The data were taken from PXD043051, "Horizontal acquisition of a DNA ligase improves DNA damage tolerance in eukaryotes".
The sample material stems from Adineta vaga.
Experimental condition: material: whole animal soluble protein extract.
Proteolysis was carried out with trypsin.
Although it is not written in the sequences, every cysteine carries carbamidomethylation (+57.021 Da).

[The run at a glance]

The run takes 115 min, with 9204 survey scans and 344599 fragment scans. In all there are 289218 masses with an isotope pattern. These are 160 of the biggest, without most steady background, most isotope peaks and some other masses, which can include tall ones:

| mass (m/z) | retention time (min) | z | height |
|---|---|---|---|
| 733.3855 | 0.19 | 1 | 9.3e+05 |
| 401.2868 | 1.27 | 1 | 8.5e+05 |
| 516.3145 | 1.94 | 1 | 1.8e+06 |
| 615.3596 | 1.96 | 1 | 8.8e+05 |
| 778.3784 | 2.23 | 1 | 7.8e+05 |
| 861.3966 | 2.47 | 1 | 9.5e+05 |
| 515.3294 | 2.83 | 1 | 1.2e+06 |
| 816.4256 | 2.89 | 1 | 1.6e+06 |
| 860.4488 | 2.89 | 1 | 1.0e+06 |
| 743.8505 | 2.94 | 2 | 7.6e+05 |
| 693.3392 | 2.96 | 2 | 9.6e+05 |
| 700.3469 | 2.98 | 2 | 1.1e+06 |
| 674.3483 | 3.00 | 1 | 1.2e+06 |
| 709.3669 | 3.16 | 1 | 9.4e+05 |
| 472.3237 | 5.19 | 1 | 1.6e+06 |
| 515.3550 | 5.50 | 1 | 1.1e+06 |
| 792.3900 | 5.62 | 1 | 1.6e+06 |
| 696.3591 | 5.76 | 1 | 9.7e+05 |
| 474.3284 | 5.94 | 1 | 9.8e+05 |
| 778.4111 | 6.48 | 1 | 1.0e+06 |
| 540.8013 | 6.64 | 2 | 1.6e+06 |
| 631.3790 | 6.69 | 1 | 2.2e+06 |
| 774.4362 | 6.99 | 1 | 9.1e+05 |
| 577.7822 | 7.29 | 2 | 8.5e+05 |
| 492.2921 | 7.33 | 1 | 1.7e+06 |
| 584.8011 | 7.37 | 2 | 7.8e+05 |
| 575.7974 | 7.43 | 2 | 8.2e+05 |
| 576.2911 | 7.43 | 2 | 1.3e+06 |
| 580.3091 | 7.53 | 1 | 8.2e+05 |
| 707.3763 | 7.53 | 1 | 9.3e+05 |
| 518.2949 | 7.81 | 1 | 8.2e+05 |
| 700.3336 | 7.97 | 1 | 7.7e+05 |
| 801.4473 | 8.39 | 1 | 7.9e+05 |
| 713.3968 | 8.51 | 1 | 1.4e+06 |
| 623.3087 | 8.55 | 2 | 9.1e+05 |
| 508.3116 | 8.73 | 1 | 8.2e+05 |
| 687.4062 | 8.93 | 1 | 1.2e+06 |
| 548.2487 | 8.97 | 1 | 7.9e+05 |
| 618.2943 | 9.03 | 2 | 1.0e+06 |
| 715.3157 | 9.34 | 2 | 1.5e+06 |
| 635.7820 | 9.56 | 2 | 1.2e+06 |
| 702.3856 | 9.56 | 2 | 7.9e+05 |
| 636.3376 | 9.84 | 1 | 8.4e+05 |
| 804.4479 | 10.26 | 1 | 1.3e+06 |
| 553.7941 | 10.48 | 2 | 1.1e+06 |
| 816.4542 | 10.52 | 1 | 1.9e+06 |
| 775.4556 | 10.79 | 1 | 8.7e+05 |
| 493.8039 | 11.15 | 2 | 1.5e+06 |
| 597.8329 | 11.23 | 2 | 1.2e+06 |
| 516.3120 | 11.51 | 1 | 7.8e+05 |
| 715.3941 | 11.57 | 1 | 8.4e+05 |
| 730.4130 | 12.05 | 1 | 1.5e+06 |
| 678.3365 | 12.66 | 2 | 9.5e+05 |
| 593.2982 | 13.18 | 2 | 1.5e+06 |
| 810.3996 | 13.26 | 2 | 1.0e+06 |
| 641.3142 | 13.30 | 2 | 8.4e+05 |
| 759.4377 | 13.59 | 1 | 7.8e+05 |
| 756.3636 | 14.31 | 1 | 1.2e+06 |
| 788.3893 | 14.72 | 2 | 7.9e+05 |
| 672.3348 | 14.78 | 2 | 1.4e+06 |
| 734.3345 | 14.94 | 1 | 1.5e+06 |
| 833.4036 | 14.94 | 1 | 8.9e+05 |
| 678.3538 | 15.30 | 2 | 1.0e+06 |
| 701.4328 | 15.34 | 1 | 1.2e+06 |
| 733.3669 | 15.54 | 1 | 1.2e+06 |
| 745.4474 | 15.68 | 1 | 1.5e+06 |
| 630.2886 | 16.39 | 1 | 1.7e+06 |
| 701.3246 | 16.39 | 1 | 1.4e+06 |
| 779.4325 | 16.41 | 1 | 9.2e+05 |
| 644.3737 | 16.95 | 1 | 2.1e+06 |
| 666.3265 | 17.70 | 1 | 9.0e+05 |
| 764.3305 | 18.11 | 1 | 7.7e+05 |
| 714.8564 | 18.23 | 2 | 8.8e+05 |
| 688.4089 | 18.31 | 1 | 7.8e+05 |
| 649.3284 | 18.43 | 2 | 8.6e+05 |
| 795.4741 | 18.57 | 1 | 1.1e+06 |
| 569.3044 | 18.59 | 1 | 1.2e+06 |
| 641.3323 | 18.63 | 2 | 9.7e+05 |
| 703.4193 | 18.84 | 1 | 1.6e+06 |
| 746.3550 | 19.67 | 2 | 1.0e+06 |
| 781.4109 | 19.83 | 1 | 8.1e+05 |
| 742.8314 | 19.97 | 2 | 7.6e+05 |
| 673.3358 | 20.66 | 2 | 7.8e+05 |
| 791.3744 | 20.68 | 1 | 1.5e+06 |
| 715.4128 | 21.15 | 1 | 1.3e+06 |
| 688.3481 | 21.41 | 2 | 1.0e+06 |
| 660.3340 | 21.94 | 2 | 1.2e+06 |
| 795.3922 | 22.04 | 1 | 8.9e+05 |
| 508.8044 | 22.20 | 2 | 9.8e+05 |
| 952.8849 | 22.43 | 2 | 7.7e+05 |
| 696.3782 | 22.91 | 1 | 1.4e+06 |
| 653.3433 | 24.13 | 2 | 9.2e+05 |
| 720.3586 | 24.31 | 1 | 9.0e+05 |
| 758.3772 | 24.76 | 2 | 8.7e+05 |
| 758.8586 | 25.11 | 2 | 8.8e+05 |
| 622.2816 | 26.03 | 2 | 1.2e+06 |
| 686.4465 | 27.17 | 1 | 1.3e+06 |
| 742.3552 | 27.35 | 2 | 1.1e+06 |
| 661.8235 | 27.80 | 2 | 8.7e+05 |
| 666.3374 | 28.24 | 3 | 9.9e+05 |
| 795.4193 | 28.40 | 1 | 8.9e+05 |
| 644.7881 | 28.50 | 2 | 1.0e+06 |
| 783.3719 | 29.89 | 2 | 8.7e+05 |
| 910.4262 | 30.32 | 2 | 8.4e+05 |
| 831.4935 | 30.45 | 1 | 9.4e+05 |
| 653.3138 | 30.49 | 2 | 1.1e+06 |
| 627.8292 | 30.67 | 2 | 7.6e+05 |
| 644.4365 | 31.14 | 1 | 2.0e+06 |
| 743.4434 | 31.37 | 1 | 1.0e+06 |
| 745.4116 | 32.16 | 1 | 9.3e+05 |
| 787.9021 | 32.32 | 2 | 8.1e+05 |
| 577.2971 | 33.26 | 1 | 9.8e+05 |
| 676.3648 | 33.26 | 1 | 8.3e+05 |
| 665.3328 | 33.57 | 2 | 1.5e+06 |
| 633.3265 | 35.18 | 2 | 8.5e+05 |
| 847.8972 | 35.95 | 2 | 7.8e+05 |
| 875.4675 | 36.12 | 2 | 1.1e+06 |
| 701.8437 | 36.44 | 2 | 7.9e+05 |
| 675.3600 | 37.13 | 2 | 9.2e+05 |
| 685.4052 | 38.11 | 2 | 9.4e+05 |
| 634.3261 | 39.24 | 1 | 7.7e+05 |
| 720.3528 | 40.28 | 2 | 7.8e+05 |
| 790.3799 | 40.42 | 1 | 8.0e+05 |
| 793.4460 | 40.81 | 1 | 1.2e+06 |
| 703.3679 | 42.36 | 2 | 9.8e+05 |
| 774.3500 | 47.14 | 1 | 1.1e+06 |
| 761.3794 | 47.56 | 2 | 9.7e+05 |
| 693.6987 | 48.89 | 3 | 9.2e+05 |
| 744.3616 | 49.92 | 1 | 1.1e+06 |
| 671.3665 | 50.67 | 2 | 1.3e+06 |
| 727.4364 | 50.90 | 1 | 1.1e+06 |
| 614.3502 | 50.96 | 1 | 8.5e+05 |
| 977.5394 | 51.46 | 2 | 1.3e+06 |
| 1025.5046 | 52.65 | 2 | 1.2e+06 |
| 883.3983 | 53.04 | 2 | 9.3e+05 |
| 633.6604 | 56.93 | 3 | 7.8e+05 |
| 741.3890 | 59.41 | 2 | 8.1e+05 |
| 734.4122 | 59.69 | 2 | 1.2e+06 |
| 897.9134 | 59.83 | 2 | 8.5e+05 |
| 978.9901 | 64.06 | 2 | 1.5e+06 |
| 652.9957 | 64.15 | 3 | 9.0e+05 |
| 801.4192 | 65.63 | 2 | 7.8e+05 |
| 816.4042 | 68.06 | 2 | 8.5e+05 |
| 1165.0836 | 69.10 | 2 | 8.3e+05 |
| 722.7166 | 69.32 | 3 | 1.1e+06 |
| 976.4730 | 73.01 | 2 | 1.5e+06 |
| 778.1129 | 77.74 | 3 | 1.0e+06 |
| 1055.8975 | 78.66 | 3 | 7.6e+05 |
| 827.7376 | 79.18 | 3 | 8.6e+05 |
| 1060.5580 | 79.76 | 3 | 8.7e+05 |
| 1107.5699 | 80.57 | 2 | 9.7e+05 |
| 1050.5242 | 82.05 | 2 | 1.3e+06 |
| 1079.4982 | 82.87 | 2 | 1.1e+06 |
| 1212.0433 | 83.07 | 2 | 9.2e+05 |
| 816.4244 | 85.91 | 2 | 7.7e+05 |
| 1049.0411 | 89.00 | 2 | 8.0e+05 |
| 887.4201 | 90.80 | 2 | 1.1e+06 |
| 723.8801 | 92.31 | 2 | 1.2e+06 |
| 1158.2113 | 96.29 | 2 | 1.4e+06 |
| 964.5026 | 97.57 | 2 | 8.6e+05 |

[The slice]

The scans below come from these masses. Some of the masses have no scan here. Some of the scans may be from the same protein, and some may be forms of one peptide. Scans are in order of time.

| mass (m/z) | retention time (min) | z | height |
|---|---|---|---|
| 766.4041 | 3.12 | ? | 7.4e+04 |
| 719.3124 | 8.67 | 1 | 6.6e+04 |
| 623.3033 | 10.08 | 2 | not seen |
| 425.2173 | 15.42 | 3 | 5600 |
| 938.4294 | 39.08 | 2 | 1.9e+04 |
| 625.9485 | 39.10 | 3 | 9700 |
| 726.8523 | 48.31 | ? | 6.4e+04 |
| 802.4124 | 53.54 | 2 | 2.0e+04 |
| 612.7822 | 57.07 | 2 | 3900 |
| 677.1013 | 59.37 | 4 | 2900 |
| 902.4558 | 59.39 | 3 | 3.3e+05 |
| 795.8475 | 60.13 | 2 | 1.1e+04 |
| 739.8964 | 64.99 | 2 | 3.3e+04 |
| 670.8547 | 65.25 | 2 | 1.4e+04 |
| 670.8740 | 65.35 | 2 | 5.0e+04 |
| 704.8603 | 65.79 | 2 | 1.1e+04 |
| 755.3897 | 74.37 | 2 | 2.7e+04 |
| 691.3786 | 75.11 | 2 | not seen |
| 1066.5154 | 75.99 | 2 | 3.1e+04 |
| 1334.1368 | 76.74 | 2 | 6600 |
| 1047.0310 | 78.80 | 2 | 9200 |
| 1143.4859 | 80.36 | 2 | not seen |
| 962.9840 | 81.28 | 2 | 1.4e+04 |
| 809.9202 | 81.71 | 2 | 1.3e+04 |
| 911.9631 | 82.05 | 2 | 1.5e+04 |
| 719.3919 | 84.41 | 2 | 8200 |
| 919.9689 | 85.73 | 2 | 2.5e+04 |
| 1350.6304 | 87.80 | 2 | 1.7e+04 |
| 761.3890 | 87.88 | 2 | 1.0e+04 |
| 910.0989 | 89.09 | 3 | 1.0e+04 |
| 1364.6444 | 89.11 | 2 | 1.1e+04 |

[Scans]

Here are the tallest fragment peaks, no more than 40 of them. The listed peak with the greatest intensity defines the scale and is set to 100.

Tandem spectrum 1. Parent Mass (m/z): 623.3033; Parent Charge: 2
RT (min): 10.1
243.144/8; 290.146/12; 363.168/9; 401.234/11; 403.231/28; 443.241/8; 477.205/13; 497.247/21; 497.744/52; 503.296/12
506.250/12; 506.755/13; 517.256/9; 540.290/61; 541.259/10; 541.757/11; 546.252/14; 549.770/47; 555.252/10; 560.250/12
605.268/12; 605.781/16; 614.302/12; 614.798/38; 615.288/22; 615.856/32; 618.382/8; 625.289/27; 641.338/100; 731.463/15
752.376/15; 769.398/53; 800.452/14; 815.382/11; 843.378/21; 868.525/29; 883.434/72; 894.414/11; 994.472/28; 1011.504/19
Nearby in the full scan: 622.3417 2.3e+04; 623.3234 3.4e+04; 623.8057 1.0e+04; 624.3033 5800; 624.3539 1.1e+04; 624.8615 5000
Peak labels: 290.146 = y2 +DR | 403.231 = y3 +L | 540.290 = y4 +H | 641.338 = y5 +T | 769.398 = y6 +Q | 883.434 = y7 +N | 1011.504 = y8 +Q | 506.250 = y8 2+ | 549.770 = y9 2+ +S | 363.168 = b3 +FSQ | 477.205 = b4 +N | 605.268 = b5 +Q | 843.378 = b7 +TH | 752.376 = y6-NH3 | 994.472 = y8-NH3 | 497.247 = y8-H2O 2+ | 497.744 = y8-NH3 2+ | 541.259 = y9-NH3 2+ | 815.382 = a7 | 614.302 = precursor-H2O 2+ | 506.755 = y8 2+ isotope | 541.757 = y9-NH3 2+ isotope
ID: FSQNQTHLDR
Estimated probability: 0.99

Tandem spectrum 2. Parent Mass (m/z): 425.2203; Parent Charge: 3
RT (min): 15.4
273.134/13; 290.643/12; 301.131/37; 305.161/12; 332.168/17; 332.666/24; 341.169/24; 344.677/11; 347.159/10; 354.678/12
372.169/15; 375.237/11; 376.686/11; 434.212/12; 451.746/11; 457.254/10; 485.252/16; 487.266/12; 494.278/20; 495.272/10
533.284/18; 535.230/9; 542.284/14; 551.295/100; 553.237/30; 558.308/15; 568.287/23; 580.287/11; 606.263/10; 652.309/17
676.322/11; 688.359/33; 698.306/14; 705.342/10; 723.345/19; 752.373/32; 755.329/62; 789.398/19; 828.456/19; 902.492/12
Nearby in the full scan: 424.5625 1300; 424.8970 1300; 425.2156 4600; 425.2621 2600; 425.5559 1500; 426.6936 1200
Peak labels: 494.278 = y4 | 551.295 = y5 +G | 688.359 = y6 +H | 344.677 = y6 2+ | 789.398 = y7 +T | 902.492 = y8 +L | 451.746 = y8 2+ | 487.266 = y9 2+ +A | 301.131 = b2 +HY | 372.169 = b3 +A | 485.252 = b4 +L | 723.345 = b6 +TH | 305.161 = y2-NH3 | 533.284 = y5-H2O | 568.287 = b5-H2O | 705.342 = b6-H2O | 273.134 = a2 | 457.254 = a4
ID: HYALTHGTAFR
Estimated probability: 0.99

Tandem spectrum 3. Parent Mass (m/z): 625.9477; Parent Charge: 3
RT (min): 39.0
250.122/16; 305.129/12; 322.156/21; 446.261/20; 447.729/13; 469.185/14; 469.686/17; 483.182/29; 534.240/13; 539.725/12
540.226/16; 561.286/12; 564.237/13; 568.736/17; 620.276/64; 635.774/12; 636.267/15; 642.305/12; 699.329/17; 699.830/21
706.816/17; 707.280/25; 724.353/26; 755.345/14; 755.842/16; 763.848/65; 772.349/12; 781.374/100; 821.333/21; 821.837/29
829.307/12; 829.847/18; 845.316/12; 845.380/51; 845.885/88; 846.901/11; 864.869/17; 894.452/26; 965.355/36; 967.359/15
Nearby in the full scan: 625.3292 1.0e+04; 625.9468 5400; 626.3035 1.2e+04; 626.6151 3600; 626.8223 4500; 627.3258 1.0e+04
Peak labels: 446.261 = y4 | 561.286 = y5 +D | 724.353 = y6 +Y | 781.374 = y7 +G | 894.452 = y8 +I | 447.729 = y8 2+ | 642.305 = y11 2+ +HDH | 699.329 = y12 2+ +N | 763.848 = y13 2+ +E | 845.380 = y14 2+ +Y | 845.316 = b6 | 829.847 = b13 2+ | 965.355 = b7-NH3 | 483.182 = b7-NH3 2+ | 539.725 = b8-NH3 2+ | 707.280 = b11-NH3 2+ | 821.333 = b13-NH3 2+ | 322.156 = a2 | 620.276 = precursor-NH3 3+ | 699.830 = y12 2+ isotope | 821.837 = b13-NH3 2+ isotope | 845.885 = y14 2+ isotope
ID: WYENHDHIGYDLDAK
Estimated probability: 0.99

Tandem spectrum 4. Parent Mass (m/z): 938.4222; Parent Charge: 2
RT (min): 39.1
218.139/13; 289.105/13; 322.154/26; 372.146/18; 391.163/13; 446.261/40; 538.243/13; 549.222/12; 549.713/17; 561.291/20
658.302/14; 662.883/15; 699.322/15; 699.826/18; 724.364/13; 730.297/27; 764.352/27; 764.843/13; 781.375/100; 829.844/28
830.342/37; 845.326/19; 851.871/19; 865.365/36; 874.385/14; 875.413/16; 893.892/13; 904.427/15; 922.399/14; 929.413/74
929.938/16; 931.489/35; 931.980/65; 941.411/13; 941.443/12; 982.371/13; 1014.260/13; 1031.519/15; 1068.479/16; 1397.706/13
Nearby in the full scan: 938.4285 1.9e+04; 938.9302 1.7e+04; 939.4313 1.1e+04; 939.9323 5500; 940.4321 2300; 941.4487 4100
Same neutral mass as scan 3, in a different charge state and at about the same time. Recurring here: scan 3's b6, b13 2+, y4, y5, y6, y7 and y12 2+.
Peak labels: 446.261 = y4 | 561.291 = y5 +D | 724.364 = y6 +Y | 781.375 = y7 +G | 1031.519 = y9 +HI | 699.322 = y12 2+ +NHD | 730.297 = b5 | 845.326 = b6 +D | 982.371 = b7 +H | 829.844 = b13 2+ | 865.365 = b14 2+ +A | 764.352 = y7-NH3 | 322.154 = a2 | 929.413 = precursor-H2O 2+ | 699.826 = y12 2+ isotope | 830.342 = b13 2+ isotope
ID: WYENHDHIGYDLDAK
Estimated probability: 0.99

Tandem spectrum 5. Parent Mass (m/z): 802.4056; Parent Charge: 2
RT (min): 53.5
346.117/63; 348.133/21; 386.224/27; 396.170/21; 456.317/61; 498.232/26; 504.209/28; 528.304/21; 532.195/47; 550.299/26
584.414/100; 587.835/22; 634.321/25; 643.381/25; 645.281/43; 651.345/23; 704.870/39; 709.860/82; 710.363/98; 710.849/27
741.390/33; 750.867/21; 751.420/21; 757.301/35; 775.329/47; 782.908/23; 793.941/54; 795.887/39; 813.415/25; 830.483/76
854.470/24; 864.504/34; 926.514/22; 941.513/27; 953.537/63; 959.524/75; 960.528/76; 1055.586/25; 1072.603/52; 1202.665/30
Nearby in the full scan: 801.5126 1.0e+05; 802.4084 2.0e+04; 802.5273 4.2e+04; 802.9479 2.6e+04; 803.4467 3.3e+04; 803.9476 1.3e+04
Peak labels: 456.317 = y4 | 584.414 = y5 +K | 830.483 = y7 +MD | 959.524 = y8 +E | 1072.603 = y9 +L | 709.860 = y11 2+ +CW | 346.117 = b3 +NAC | 532.195 = b4 +W | 645.281 = b5 +L | 941.513 = y8-H2O | 1055.586 = y9-NH3 | 757.301 = b6-NH3 | 504.209 = internal EMDK | 710.363 = y11 2+ isotope | 960.528 = y8 isotope
ID: NACWLEMDKPVLK
Estimated probability: 0.99

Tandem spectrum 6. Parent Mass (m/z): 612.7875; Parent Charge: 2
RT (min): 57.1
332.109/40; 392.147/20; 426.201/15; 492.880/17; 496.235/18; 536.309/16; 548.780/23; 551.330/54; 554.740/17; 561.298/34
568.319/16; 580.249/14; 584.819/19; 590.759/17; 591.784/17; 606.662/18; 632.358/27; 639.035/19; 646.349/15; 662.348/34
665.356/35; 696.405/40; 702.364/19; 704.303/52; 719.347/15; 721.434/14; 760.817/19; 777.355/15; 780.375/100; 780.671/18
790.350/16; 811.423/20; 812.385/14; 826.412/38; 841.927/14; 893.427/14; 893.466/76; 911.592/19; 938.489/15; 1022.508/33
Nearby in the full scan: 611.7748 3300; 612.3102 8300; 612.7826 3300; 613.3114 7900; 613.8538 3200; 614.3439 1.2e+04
Peak labels: 536.309 = y4 | 665.356 = y5 +E | 780.375 = y6 +D | 893.466 = y7 +I | 1022.508 = y8 +E | 332.109 = b3 +SDE | 392.147 = internal DEF
ID: SDEIDEFLEK
Estimated probability: 0.99

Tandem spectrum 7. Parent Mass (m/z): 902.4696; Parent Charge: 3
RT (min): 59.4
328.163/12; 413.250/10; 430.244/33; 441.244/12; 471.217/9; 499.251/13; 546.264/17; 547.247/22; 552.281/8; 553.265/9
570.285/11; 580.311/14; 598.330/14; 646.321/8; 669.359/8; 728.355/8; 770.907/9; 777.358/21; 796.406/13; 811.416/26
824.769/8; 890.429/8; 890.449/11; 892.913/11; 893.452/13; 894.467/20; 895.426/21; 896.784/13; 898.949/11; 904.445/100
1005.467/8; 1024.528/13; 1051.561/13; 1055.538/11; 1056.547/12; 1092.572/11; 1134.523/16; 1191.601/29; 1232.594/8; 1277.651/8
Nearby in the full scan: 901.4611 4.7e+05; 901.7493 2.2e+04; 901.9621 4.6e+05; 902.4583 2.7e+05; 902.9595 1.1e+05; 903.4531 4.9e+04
Peak labels: 546.264 = y4 | 796.406 = y6 +HL | 1024.528 = y8 +DI | 728.355 = b12 2+ | 898.949 = b15 2+ +LLD | 890.429 = b15-NH3 2+ | 896.784 = precursor-NH3 3+
ID: FSQNQTHLDRDILLDIHLNEQR
Estimated probability: 0.60

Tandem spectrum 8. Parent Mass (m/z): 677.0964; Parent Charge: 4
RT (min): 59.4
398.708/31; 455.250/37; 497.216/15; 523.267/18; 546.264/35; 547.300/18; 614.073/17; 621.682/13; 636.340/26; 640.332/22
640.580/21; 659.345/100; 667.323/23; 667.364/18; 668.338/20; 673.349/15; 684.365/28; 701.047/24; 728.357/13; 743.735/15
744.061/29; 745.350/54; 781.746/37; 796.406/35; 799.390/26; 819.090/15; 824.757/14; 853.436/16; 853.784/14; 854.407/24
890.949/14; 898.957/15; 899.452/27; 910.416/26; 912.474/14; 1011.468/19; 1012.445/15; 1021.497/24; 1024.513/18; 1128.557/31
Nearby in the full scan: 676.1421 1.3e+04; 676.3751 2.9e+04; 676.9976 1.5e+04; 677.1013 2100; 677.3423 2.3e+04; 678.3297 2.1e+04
Peak labels: 546.264 = y4 | 659.345 = y5 +L | 796.406 = y6 +H | 398.708 = y6 2+ | 455.250 = y7 2+ +I | 1024.513 = y8 +D | 621.682 = y15 3+ | 667.364 = y16 3+ +H | 701.047 = y17 3+ +T | 743.735 = y18 3+ +Q | 781.746 = y19 3+ +N | 853.436 = y21 3+ +SQ | 640.332 = y21 4+ | 728.357 = b12 2+ | 898.957 = b15 2+ +LLD | 640.580 = y21 4+ isotope | 899.452 = b15 2+ isotope
ID: FSQNQTHLDRDILLDIHLNEQR
Estimated probability: 0.99

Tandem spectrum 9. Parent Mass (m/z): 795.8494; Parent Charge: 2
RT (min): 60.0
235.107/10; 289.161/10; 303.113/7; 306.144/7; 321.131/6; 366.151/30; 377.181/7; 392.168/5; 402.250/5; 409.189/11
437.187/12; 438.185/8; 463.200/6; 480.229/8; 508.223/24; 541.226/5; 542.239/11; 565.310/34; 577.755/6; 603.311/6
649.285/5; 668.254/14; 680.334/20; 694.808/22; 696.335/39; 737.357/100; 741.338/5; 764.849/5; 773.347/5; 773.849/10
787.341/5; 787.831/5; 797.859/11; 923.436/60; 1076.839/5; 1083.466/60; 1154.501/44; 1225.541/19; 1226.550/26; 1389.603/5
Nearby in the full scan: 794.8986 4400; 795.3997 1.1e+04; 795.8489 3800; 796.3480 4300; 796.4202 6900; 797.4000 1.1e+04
Peak labels: 289.161 = y2 +NR | 680.334 = y5 +EYV | 737.357 = y6 +G | 923.436 = y7 +W | 1083.466 = y8 +C | 542.239 = y8 2+ | 1154.501 = y9 +A | 577.755 = y9 2+ | 1225.541 = y10 +A | 694.808 = y11 2+ +Y | 366.151 = b3 +MAY | 437.187 = b4 +A | 508.223 = b5 +A | 668.254 = b6 +C | 409.189 = a4 | 480.229 = a5 | 787.341 = precursor-NH3 2+ | 235.107 = internal AY | 303.113 = internal AAC | 306.144 = internal AYA | 377.181 = internal YVN | 1226.550 = y10 isotope
ID: MAYAACWGEYVNR
Estimated probability: 0.99

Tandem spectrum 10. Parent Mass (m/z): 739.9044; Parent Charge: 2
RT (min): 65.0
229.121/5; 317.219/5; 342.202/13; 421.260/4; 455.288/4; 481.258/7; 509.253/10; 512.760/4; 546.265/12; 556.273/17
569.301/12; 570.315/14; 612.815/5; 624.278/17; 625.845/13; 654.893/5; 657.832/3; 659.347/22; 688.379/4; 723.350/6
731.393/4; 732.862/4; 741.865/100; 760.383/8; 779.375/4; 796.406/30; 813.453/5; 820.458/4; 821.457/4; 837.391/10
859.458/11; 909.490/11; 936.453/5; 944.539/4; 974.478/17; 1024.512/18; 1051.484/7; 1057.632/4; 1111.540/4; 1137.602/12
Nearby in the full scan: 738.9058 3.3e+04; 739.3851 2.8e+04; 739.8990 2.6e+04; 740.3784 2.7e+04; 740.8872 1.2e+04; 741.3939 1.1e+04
Relative to scan 8, this peptide measures about 1226.56 Da lighter. Recurring here: that scan's y4, y5, y6 and y8.
Peak labels: 546.265 = y4 | 659.347 = y5 +L | 796.406 = y6 +H | 909.490 = y7 +I | 1024.512 = y8 +D | 512.760 = y8 2+ | 1137.602 = y9 +L | 569.301 = y9 2+ | 625.845 = y10 2+ +L | 229.121 = b2 +DI | 342.202 = b3 +L | 455.288 = b4 +L | 570.315 = b5 +D | 820.458 = b7 +IH | 779.375 = y6-NH3 | 731.393 = precursor-NH3 2+
ID: DILLDIHLNEQR
Estimated probability: 0.99

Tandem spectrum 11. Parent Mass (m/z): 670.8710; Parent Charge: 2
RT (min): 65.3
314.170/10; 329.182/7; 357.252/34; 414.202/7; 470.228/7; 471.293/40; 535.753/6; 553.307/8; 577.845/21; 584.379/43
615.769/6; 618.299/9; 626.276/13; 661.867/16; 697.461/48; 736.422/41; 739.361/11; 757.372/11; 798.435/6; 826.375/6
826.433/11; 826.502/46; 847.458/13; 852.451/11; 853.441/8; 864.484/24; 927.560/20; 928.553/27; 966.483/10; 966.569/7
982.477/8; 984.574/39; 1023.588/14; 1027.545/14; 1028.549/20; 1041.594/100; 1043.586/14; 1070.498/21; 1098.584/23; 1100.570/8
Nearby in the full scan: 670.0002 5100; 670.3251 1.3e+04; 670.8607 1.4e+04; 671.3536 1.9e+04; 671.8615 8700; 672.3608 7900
Peak labels: 357.252 = y3 +PLK | 471.293 = y4 +N | 584.379 = y5 +L | 697.461 = y6 +L | 826.502 = y7 +E | 927.560 = y8 +T | 984.574 = y9 +G | 1041.594 = y10 +G | 577.845 = y11 2+ +L | 414.202 = b5 | 757.372 = b8 +TEL | 966.569 = y9-H2O | 1023.588 = y10-H2O | 626.276 = b7-H2O | 739.361 = b8-H2O | 852.451 = b9-H2O | 966.483 = b10-H2O | 661.867 = precursor-H2O 2+ | 329.182 = internal LGGT
ID: ADLGGTELLNPLK
Estimated probability: 0.99

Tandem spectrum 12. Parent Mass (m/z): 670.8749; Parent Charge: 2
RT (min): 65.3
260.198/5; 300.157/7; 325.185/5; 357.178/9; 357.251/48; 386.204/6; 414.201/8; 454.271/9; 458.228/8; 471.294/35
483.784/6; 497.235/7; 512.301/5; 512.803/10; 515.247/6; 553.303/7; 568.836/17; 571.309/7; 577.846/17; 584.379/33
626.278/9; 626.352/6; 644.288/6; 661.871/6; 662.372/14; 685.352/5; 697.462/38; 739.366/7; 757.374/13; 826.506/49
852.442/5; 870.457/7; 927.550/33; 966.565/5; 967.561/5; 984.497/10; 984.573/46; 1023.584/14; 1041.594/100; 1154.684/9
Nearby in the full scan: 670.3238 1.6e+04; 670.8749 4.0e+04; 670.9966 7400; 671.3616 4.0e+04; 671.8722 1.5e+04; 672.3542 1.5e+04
Same precursor as scan 11 and at about the same time. Shared peaks include that scan's y4, y5, y6, y7, y8, y9, y10 and y11 2+.
Peak labels: 260.198 = y2 +LK | 357.251 = y3 +P | 471.294 = y4 +N | 584.379 = y5 +L | 697.462 = y6 +L | 826.506 = y7 +E | 927.550 = y8 +T | 984.573 = y9 +G | 1041.594 = y10 +G | 1154.684 = y11 +L | 577.846 = y11 2+ | 300.157 = b3 +ADL | 357.178 = b4 +G | 414.201 = b5 +G | 515.247 = b6 +T | 644.288 = b7 +E | 757.374 = b8 +L | 870.457 = b9 +L | 984.497 = b10 +N | 454.271 = y4-NH3 | 966.565 = y9-H2O | 483.784 = y9-H2O 2+ | 1023.584 = y10-H2O | 512.301 = y10-H2O 2+ | 568.836 = y11-H2O 2+ | 626.352 = y12-H2O 2+ | 497.235 = b6-H2O | 626.278 = b7-H2O | 739.366 = b8-H2O | 852.442 = b9-H2O | 386.204 = a5 | 661.871 = precursor-H2O 2+ | 325.185 = internal LNP | 967.561 = y9-H2O isotope
ID: ADLGGTELLNPLK
Estimated probability: 0.99

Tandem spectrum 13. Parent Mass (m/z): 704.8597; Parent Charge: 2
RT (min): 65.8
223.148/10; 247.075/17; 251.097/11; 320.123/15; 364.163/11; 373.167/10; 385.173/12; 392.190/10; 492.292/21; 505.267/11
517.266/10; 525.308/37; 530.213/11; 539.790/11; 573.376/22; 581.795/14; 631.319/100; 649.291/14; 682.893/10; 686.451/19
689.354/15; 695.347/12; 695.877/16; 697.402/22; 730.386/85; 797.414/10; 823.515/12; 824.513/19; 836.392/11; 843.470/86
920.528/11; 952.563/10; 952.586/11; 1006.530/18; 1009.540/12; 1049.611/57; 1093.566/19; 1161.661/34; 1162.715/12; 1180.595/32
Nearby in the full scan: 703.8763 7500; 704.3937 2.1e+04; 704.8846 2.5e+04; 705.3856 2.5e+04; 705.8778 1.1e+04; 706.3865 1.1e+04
Peak labels: 517.266 = y4 | 631.319 = y5 +N | 730.386 = y6 +V | 843.470 = y7 +L | 1006.530 = y8 +Y | 1093.566 = y9 +S | 1180.595 = y10 +S | 581.795 = y10-H2O 2+ | 385.173 = b4-H2O
ID: DISSYLVNQVDR
Estimated probability: 0.99

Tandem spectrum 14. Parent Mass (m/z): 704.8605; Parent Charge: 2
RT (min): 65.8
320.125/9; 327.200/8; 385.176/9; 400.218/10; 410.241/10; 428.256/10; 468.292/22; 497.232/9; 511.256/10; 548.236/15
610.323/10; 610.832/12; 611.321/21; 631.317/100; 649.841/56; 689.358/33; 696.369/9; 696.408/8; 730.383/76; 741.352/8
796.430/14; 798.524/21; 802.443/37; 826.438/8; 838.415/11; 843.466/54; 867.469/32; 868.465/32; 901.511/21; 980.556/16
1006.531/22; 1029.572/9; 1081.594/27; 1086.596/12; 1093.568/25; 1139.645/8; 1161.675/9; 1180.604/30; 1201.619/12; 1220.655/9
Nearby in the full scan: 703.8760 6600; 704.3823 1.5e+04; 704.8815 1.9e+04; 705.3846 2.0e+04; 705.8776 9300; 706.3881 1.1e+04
The same precursor as scan 13 and at about the same time. Shared peaks include scan 13's y5, y6, y7, y8, y9 and y10.
Peak labels: 631.317 = y5 | 730.383 = y6 +V | 843.466 = y7 +L | 1006.531 = y8 +Y | 1093.568 = y9 +S | 1180.604 = y10 +S | 826.438 = y7-NH3 | 385.176 = b4-H2O | 548.236 = b5-H2O
ID: DISSYLVNQVDR
Estimated probability: 0.99
Probable co-eluting peptide: NVITLGNEVPVPR [z=2] - 468.292 = y4 | 696.408 = y6 | 867.469 = y8 | 980.556 = y9 | 1081.594 = y10

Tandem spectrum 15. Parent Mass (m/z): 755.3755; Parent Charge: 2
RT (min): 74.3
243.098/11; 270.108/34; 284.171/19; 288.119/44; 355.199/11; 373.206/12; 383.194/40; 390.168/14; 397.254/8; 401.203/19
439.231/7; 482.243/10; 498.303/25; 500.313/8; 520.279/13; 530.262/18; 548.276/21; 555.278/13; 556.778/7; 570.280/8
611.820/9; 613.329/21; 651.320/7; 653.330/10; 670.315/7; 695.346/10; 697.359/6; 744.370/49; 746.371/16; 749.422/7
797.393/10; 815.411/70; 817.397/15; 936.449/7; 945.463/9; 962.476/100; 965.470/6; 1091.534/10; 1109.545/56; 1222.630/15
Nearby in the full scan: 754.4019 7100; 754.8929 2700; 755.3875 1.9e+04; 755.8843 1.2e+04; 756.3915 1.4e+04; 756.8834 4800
Peak labels: 284.171 = y2 +HK | 397.254 = y3 +L | 498.303 = y4 +T | 613.329 = y5 +D | 744.370 = y6 +M | 815.411 = y7 +A | 962.476 = y8 +F | 1109.545 = y9 +F | 555.278 = y9 2+ | 1222.630 = y10 +L | 611.820 = y10 2+ | 288.119 = b3 +DAT | 401.203 = b4 +L | 548.276 = b5 +F | 695.346 = b6 +F | 797.393 = y7-H2O | 945.463 = y8-NH3 | 1091.534 = y9-H2O | 653.330 = y11-H2O 2+ | 270.108 = b3-H2O | 383.194 = b4-H2O | 530.262 = b5-H2O | 373.206 = a4 | 520.279 = a5 | 746.371 = precursor-H2O 2+
ID: DATLFFAMDTLHK
Estimated probability: 0.99

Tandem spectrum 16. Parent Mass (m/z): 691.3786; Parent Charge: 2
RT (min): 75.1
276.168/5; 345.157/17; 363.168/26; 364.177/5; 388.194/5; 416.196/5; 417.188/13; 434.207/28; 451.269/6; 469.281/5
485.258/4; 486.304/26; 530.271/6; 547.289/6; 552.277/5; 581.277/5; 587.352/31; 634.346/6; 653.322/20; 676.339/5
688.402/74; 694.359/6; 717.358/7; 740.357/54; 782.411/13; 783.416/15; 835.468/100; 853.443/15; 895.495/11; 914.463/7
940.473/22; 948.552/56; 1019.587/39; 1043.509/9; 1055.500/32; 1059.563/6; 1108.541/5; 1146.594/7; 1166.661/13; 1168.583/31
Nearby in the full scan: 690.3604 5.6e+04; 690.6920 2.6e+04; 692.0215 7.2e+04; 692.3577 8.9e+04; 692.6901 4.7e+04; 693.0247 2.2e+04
Peak labels: 276.168 = y2 +TR | 486.304 = y4 +PL | 587.352 = y5 +T | 688.402 = y6 +T | 835.468 = y7 +F | 948.552 = y8 +L | 1019.587 = y9 +A | 1166.661 = y10 +F | 363.168 = b3 +NTF | 434.207 = b4 +A | 547.289 = b5 +L | 694.359 = b6 +F | 469.281 = y4-NH3 | 345.157 = b3-H2O | 416.196 = b4-H2O
ID: NTFALFTTPLTR
Estimated probability: 0.99

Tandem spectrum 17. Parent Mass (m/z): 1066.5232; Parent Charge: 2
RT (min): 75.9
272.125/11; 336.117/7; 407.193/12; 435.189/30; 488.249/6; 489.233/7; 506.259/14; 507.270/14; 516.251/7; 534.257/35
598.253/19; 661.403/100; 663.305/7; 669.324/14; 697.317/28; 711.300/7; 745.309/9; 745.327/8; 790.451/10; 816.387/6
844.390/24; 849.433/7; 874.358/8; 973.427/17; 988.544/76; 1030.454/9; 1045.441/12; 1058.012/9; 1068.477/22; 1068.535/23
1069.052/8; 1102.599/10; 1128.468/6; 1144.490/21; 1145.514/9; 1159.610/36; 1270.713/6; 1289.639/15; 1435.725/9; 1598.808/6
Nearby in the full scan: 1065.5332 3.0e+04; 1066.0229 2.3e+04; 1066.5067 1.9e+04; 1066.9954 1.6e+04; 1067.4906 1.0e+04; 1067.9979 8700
Peak labels: 661.403 = y5 | 790.451 = y6 +E | 988.544 = y8 +PT | 1102.599 = y9 +N | 1159.610 = y10 +G | 1435.725 = y12 +FE | 1598.808 = y13 +Y | 849.433 = y14 2+ +V | 272.125 = b3 +VGD | 435.189 = b4 +Y | 534.257 = b5 +V | 697.317 = b6 +Y | 844.390 = b7 +F | 973.427 = b8 +E | 1030.454 = b9 +G | 1144.490 = b10 +N | 516.251 = b5-H2O | 407.193 = a4 | 506.259 = a5 | 669.324 = a6 | 1058.012 = precursor-NH3 2+ | 336.117 = internal GDY
ID: VGDYVYFEGNPTEPYLIR
Estimated probability: 0.99

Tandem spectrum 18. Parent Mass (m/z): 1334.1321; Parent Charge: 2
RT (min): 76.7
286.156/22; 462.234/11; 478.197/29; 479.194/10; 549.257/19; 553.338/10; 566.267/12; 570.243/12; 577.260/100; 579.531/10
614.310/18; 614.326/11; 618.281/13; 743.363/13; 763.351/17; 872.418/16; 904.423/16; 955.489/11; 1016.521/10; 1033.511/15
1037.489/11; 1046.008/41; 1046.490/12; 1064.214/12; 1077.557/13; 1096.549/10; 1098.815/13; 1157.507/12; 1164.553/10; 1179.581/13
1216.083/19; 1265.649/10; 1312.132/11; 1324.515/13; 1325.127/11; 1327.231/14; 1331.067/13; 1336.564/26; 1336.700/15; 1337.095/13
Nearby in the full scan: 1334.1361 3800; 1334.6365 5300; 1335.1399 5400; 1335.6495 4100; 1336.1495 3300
Peak labels: 614.326 = y5 | 743.363 = y6 +E | 872.418 = y7 +E | 1046.008 = y18 2+ | 478.197 = b4 | 577.260 = b5 +V | 1016.521 = b9 | 1037.489 = y18-NH3 2+ | 1179.581 = y21-H2O 2+ | 1325.127 = precursor-H2O 2+ | 553.338 = internal PTQLL
ID: YQADVPTQLLYTDGMVEENPEVR
Estimated probability: 0.90

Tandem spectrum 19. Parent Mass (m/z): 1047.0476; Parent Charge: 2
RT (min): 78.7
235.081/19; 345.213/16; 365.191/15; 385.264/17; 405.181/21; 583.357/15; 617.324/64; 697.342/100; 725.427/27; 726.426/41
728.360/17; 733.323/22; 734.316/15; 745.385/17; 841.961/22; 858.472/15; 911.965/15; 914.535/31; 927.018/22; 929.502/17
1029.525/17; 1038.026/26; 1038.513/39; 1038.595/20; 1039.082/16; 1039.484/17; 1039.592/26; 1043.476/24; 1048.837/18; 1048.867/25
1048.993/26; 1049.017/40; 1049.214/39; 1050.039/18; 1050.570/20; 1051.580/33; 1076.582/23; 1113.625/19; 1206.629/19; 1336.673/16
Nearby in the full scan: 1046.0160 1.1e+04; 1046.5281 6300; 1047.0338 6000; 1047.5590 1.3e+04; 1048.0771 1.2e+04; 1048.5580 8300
Peak labels: 1113.625 = y10 | 365.191 = b3 +NHI | 697.342 = b6 +GQF | 235.081 = b2-NH3 | 405.181 = b4-NH3 | 1038.026 = precursor-H2O 2+ | 1038.513 = precursor-NH3 2+
ID: NHIGQFPADADLNLLDIAR
Estimated probability: 0.60
Probable co-eluting peptide: VITM(+15.99)DAELEFAIQPNTTGK [z=2] - 617.324 = y6 | 745.385 = y7 | 858.472 = y8 | 929.502 = y9

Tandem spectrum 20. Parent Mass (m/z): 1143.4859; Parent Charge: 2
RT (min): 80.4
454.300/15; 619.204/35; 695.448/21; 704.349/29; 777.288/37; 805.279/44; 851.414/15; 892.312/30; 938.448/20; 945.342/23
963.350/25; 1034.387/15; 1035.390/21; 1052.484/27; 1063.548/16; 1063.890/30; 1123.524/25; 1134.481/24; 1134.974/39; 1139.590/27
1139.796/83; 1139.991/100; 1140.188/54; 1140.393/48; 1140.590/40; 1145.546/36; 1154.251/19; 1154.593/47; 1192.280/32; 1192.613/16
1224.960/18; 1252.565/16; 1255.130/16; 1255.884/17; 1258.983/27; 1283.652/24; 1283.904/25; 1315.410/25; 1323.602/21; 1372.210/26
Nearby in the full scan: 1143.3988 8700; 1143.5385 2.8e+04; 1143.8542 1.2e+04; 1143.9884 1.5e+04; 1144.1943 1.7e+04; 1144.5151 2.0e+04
Peak labels: 704.349 = y6 | 851.414 = y7 +F | 938.448 = y8 +S | 1052.484 = y9 +N | 1123.524 = y10 +A | 1252.565 = y11 +E | 1323.602 = y12 +A | 619.204 = b5 | 805.279 = b6 +W | 892.312 = b7 +S | 963.350 = b8 +A | 1034.387 = b9 +A | 945.342 = b8-H2O | 777.288 = a6 | 1134.481 = precursor-H2O 2+ | 1134.974 = precursor-NH3 2+
ID: DQMEDWSAAEANSFEDAIEK
Estimated probability: 0.99

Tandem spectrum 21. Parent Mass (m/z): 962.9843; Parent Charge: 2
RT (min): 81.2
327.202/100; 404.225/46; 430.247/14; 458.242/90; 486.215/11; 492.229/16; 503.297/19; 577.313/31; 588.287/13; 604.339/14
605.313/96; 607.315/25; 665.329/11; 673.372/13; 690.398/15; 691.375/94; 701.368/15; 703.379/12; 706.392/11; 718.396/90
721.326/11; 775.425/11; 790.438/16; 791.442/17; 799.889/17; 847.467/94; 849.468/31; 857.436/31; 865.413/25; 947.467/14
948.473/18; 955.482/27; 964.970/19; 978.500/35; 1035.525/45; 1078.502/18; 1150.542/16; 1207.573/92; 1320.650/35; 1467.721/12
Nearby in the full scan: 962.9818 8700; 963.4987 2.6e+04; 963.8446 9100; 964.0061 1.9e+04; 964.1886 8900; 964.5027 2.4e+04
Peak labels: 404.225 = y4 | 503.297 = y5 +V | 604.339 = y6 +T | 691.375 = y7 +S | 790.438 = y8 +V | 847.467 = y9 +G | 978.500 = y10 +M | 1035.525 = y11 +G | 1150.542 = y12 +D | 1207.573 = y13 +G | 1320.650 = y14 +L | 1467.721 = y15 +F | 799.889 = y16 2+ +M | 327.202 = b3 +NVI | 458.242 = b4 +M | 605.313 = b5 +F | 718.396 = b6 +L | 775.425 = b7 +G | 947.467 = b9 +DG | 1078.502 = b10 +M | 673.372 = y7-H2O | 588.287 = b5-NH3 | 701.368 = b6-NH3 | 430.247 = a4 | 577.313 = a5 | 690.398 = a6
ID: NVIMFLGDGMGVSTVTAGR
Estimated probability: 0.99

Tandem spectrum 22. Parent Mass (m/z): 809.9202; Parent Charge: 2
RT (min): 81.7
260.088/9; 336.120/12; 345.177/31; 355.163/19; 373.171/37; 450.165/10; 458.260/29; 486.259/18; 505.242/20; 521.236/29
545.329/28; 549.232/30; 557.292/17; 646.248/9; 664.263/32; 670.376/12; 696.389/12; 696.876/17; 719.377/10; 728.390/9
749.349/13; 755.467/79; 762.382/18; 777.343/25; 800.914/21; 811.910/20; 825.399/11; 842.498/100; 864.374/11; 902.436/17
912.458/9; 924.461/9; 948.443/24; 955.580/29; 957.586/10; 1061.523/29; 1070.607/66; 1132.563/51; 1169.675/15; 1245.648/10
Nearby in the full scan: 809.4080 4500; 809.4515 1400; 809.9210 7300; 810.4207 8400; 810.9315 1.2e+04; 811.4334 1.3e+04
Peak labels: 545.329 = y5 | 755.467 = y7 +PI | 842.498 = y8 +S | 955.580 = y9 +I | 1070.607 = y10 +D | 1169.675 = y11 +V | 728.390 = y15 2+ | 336.120 = b3 +YGD | 450.165 = b5 +GG | 549.232 = b6 +V | 664.263 = b7 +D | 777.343 = b8 +I | 864.374 = b9 +S | 719.377 = y15-H2O 2+ | 646.248 = b7-H2O | 521.236 = a6 | 749.349 = a8 | 800.914 = precursor-H2O 2+
ID: YGDGGVDISPIGDLLK
Estimated probability: 0.99

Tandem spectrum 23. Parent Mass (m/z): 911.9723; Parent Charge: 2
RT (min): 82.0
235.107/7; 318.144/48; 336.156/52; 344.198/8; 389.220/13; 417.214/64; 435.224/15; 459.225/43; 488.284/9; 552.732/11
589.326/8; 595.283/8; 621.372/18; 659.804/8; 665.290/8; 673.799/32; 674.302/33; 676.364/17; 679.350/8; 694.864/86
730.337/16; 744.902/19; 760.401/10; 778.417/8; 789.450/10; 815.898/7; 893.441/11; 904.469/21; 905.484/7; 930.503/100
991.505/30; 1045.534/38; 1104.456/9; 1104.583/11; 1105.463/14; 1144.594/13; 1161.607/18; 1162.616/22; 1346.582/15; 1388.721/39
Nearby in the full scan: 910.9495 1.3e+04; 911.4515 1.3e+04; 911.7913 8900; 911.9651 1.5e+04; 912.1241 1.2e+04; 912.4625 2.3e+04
Peak labels: 621.372 = y5 | 930.503 = y8 +PPD | 1045.534 = y9 +D | 1144.594 = y10 +V | 1388.721 = y12 +PF | 694.864 = y12 2+ | 235.107 = b2 +AY | 336.156 = b3 +T | 435.224 = b4 +V | 679.350 = b6 +PF | 778.417 = b7 +V | 893.441 = b8 +D | 318.144 = b3-H2O | 417.214 = b4-H2O | 760.401 = b7-H2O | 344.198 = internal VPF | 459.225 = internal PFVD
ID: AYTVPFVDPPDGIYLR
Estimated probability: 0.90

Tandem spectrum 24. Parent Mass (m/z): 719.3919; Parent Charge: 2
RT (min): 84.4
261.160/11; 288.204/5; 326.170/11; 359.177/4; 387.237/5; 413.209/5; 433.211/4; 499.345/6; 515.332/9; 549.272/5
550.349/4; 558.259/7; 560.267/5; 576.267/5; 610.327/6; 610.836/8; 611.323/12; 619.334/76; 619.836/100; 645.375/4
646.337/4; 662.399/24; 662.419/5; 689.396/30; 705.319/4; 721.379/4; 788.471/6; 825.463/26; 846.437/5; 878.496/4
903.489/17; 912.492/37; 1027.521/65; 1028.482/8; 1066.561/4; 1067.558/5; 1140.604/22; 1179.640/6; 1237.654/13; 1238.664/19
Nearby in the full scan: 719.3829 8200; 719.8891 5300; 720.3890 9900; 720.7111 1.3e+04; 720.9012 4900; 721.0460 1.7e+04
Peak labels: 288.204 = y2 +IR | 515.332 = y4 +NI | 662.399 = y5 +F | 825.463 = y6 +Y | 912.492 = y7 +S | 1027.521 = y8 +D | 1140.604 = y9 +L | 1237.654 = y10 +P | 619.334 = y10 2+ | 645.375 = y5-NH3 | 610.327 = y10-H2O 2+ | 326.170 = internal PLD | 576.267 = internal PLDSY | 619.836 = y10 2+ isotope | 1238.664 = y10 isotope
ID: SLPLDSYFNIIR
Estimated probability: 0.99

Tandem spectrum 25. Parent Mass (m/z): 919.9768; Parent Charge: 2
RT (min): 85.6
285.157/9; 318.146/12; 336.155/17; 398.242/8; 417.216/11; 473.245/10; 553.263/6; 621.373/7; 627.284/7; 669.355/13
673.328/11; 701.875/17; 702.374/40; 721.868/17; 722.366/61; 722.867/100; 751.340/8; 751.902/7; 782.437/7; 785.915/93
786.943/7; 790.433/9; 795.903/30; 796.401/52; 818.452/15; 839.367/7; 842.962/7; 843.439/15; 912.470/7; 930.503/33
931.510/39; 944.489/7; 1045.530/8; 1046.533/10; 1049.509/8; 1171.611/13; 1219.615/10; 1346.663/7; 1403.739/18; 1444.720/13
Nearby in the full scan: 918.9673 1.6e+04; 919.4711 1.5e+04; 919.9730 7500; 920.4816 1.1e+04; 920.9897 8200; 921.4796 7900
Peak labels: 621.373 = y5 | 930.503 = y8 +PPD | 1045.530 = y9 +D | 701.875 = y12 2+ +PFI | 336.155 = b3 +AYT | 318.146 = b3-H2O | 417.216 = b4-H2O | 702.374 = y12 2+ isotope | 931.510 = y8 isotope | 1046.533 = y9 isotope
ID: AYTVPFIDPPDGIYLR as its M+2 isotope
Estimated probability: 0.85

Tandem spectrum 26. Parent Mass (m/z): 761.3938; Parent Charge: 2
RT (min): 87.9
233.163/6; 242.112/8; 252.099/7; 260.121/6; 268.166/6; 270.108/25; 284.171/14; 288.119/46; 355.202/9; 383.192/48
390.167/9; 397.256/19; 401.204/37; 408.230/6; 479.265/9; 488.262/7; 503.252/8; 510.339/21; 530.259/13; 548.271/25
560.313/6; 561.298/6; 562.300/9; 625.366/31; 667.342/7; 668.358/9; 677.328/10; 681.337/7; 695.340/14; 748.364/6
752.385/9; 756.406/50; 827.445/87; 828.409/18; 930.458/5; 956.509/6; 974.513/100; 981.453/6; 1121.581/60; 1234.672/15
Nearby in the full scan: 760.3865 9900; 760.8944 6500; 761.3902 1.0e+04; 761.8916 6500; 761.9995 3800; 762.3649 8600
Peak labels: 284.171 = y2 +HK | 397.256 = y3 +L | 510.339 = y4 +I | 625.366 = y5 +D | 756.406 = y6 +M | 827.445 = y7 +A | 974.513 = y8 +F | 1121.581 = y9 +F | 561.298 = y9 2+ | 1234.672 = y10 +L | 668.358 = y11 2+ +T | 288.119 = b3 +DAT | 401.204 = b4 +L | 548.271 = b5 +F | 695.340 = b6 +F | 956.509 = y8-H2O | 270.108 = b3-H2O | 383.192 = b4-H2O | 530.259 = b5-H2O | 677.328 = b6-H2O | 748.364 = b7-H2O | 260.121 = a3 | 667.342 = a6 | 752.385 = precursor-H2O 2+ | 408.230 = internal LFF | 479.265 = internal LFFA
ID: DATLFFAMDILHK
Estimated probability: 0.99

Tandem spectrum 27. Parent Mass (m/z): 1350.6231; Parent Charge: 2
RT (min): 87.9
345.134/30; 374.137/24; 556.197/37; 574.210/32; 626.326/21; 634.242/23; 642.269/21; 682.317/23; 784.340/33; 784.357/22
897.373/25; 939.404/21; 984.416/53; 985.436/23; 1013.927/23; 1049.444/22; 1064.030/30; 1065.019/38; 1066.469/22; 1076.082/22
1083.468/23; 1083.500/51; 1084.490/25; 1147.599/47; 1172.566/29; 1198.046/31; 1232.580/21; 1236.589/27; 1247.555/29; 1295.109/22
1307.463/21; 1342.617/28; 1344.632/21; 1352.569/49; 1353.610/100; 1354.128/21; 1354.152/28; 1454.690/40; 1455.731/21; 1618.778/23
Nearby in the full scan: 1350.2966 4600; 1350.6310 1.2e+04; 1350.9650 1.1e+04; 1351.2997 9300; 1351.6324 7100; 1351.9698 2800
Peak labels: 1147.599 = y10 | 1454.690 = y12 +CF | 1064.030 = y18 2+ | 574.210 = b5 | 784.340 = b7 +PI | 984.416 = b9 +EA | 1083.500 = b10 +V | 556.197 = b5-H2O | 1066.469 = b10-NH3
ID: NDETNPIEAVYCFPIEEQAAVYK
Estimated probability: 0.90

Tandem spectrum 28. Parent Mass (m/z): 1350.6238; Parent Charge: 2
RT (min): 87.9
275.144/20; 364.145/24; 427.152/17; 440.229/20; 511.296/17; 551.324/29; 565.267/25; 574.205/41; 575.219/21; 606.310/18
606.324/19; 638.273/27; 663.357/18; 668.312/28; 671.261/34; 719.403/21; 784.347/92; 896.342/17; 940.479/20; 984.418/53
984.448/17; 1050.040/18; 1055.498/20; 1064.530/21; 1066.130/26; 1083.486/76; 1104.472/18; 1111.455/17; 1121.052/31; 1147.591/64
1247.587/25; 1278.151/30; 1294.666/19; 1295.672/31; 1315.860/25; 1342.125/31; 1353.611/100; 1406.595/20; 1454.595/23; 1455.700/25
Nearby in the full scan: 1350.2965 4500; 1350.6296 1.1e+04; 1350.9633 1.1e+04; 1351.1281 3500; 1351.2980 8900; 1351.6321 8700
The same precursor as scan 27 and at about the same time. The peaks in common include scan 27's b5, b7, b9, b10 and y10.
Peak labels: 551.324 = y5 | 1147.591 = y10 | 1294.666 = y11 +F | 1121.052 = y19 2+ | 574.205 = b5 | 671.261 = b6 +P | 784.347 = b7 +I | 984.418 = b9 +EA | 1083.486 = b10 +V | 1406.595 = b12 +YC | 1055.498 = y18-NH3 2+ | 1342.125 = precursor-NH3 2+
ID: NDETNPIEAVYCFPIEEQAAVYK
Estimated probability: 0.90

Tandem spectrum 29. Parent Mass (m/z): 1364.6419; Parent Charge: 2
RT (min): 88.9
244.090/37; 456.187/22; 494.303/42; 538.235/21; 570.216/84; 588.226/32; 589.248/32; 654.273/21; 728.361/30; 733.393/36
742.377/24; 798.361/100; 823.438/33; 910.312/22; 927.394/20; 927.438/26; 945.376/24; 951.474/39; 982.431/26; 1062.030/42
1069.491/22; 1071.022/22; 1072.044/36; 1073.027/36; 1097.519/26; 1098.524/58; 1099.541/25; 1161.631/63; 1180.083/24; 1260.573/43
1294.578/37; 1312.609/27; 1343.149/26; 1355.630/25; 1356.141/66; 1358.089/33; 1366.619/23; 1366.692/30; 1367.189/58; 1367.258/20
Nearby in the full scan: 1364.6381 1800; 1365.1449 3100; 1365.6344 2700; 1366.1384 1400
Peak labels: no assignments
ID: not identified

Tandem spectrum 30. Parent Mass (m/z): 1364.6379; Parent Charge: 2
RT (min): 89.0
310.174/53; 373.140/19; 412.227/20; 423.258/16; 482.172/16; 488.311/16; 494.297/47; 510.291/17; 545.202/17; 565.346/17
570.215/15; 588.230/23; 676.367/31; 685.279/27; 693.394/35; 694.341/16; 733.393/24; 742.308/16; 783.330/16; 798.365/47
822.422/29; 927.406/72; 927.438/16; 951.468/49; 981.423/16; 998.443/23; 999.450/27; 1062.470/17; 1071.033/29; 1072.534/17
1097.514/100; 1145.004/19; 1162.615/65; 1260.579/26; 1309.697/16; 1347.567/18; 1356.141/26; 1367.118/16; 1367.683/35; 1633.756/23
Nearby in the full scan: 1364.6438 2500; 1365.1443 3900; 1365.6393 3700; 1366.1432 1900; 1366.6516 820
Peak labels: no assignments
ID: not identified

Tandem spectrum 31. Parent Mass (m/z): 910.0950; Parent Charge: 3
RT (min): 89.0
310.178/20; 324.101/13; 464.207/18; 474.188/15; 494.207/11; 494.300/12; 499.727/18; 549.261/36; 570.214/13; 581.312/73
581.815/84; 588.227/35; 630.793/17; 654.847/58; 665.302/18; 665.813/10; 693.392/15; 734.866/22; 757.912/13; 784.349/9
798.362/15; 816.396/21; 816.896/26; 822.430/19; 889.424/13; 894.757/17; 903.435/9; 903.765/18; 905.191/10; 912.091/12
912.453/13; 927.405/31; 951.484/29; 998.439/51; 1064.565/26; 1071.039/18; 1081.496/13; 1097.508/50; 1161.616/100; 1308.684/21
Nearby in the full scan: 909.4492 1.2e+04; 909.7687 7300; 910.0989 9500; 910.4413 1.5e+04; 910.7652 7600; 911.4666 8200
Peak labels: no assignments
ID: unassigned

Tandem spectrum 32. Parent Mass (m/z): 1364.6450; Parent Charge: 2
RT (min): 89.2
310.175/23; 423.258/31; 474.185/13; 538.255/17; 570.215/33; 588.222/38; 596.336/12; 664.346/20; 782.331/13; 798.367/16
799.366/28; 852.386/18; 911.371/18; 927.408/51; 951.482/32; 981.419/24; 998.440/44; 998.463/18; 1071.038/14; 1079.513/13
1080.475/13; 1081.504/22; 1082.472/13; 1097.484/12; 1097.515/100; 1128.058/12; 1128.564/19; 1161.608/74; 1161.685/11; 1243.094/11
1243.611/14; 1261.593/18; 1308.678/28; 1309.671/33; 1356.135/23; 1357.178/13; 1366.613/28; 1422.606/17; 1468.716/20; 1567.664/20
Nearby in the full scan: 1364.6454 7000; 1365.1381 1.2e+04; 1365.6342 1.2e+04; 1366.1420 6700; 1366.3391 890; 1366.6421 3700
Peak labels: no assignments
ID: no peptide assigned

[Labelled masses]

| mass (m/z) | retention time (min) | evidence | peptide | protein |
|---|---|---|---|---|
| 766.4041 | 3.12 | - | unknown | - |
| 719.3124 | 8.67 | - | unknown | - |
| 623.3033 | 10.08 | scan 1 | FSQNQTHLDR | Uncharacterized protein (A0A814PT37) |
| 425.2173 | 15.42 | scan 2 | HYALTHGTAFR | a variant or close relative of Metastasis-associated protein MTA3 (A0A813PV95) |
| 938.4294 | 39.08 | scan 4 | WYENHDHIGYDLDAK | a variant or close relative of Ribosome biogenesis protein BOP1 homolog (A0A814DA79) |
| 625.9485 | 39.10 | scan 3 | WYENHDHIGYDLDAK | a variant or close relative of Ribosome biogenesis protein BOP1 homolog (A0A814DA79) |
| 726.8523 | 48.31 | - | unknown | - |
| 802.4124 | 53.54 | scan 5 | NACWLEMDKPVLK | Uncharacterized protein (A0A818L0B9) |
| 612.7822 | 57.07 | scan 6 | SDEIDEFLEK | Ribosome biogenesis protein BOP1 homolog (A0A814DA79) |
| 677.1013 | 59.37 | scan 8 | FSQNQTHLDRDILLDIHLNEQR | Uncharacterized protein (A0A814PT37) |
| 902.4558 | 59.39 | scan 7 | FSQNQTHLDRDILLDIHLNEQR (uncertain) | Uncharacterized protein (A0A814PT37), if the peptide is right |
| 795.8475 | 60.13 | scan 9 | MAYAACWGEYVNR | Alkaline phosphatase, tissue-nonspecific isozyme (A0A814H5J8) |
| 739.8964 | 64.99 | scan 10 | DILLDIHLNEQR | Uncharacterized protein (A0A814PT37) |
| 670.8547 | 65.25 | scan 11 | ADLGGTELLNPLK | Uncharacterized protein (A0A814PT37) |
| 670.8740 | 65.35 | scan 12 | ADLGGTELLNPLK | Uncharacterized protein (A0A814PT37) |
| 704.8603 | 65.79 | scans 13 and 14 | DISSYLVNQVDR | Metastasis-associated protein MTA3 (A0A813PV95) |
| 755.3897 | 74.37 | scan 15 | DATLFFAMDTLHK | a variant or close relative of Metastasis-associated protein MTA3 (A0A813PV95) |
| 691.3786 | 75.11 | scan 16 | NTFALFTTPLTR | a variant or close relative of Metastasis-associated protein MTA3 (A0A813PV95) |
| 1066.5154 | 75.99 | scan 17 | VGDYVYFEGNPTEPYLIR | Metastasis-associated protein MTA3 (A0A813PV95) |
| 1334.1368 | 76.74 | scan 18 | YQADVPTQLLYTDGMVEENPEVR | Metastasis-associated protein MTA3 (A0A813PV95) |
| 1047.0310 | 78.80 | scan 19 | NHIGQFPADADLNLLDIAR (uncertain) | Uncharacterized protein (A0A818L0B9), if the peptide is right |
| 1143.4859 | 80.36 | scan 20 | DQMEDWSAAEANSFEDAIEK | Metastasis-associated protein MTA3 (A0A813PV95) |
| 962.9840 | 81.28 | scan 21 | NVIMFLGDGMGVSTVTAGR | Alkaline phosphatase, tissue-nonspecific isozyme (A0A814H5J8) |
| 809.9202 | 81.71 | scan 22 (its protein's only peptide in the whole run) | YGDGGVDISPIGDLLK | NAD/GMP synthase domain-containing protein (A0A815TRH7) (rests on one peptide) |
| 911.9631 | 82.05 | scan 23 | AYTVPFVDPPDGIYLR | Metastasis-associated protein MTA3 (A0A813PV95) |
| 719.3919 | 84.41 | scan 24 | SLPLDSYFNIIR | Uncharacterized protein (A0A814PT37) (or a close relative) |
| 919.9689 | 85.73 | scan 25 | AYTVPFIDPPDGIYLR as its M+2 isotope | a variant or close relative of Metastasis-associated protein MTA3 (A0A813PV95) |
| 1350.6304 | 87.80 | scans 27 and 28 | NDETNPIEAVYCFPIEEQAAVYK | Uncharacterized protein (A0A814PT37) |
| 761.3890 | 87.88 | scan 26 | DATLFFAMDILHK | Metastasis-associated protein MTA3 (A0A813PV95) |
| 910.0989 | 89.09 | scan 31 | unknown | - |
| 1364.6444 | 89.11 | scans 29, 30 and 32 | unknown | - |

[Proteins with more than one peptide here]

- Scans 1, 8, 10, 11, 12, 24, 27 and 28: 6 peptides of Uncharacterized protein (EDS130_LOCUS20484, A0A814PT37, Adineta ricciae). These scans cover residues 47-69, 220-241, 306-317 and 350-362 of its 473 residues. 1 of the peptides could also come from a close relative. Scan 7 may belong here too.
- Scans 2, 13, 14, 15, 16, 17, 18, 20, 23, 25 and 26: 10 peptides of Metastasis-associated protein MTA3 (XAT740_LOCUS704, A0A813PV95, Adineta ricciae) or of its close relatives.
- Scans 3, 4 and 6: 2 peptides of Ribosome biogenesis protein BOP1 homolog (BJG266_LOCUS29742, A0A814DA79, Adineta steineri) or of its close relatives.
- Scans 9 and 21: 2 peptides of Alkaline phosphatase, tissue-nonspecific isozyme (XAT740_LOCUS13397, A0A814H5J8, Adineta ricciae). These scans cover residues 62-80 and 494-506 of its 559 residues.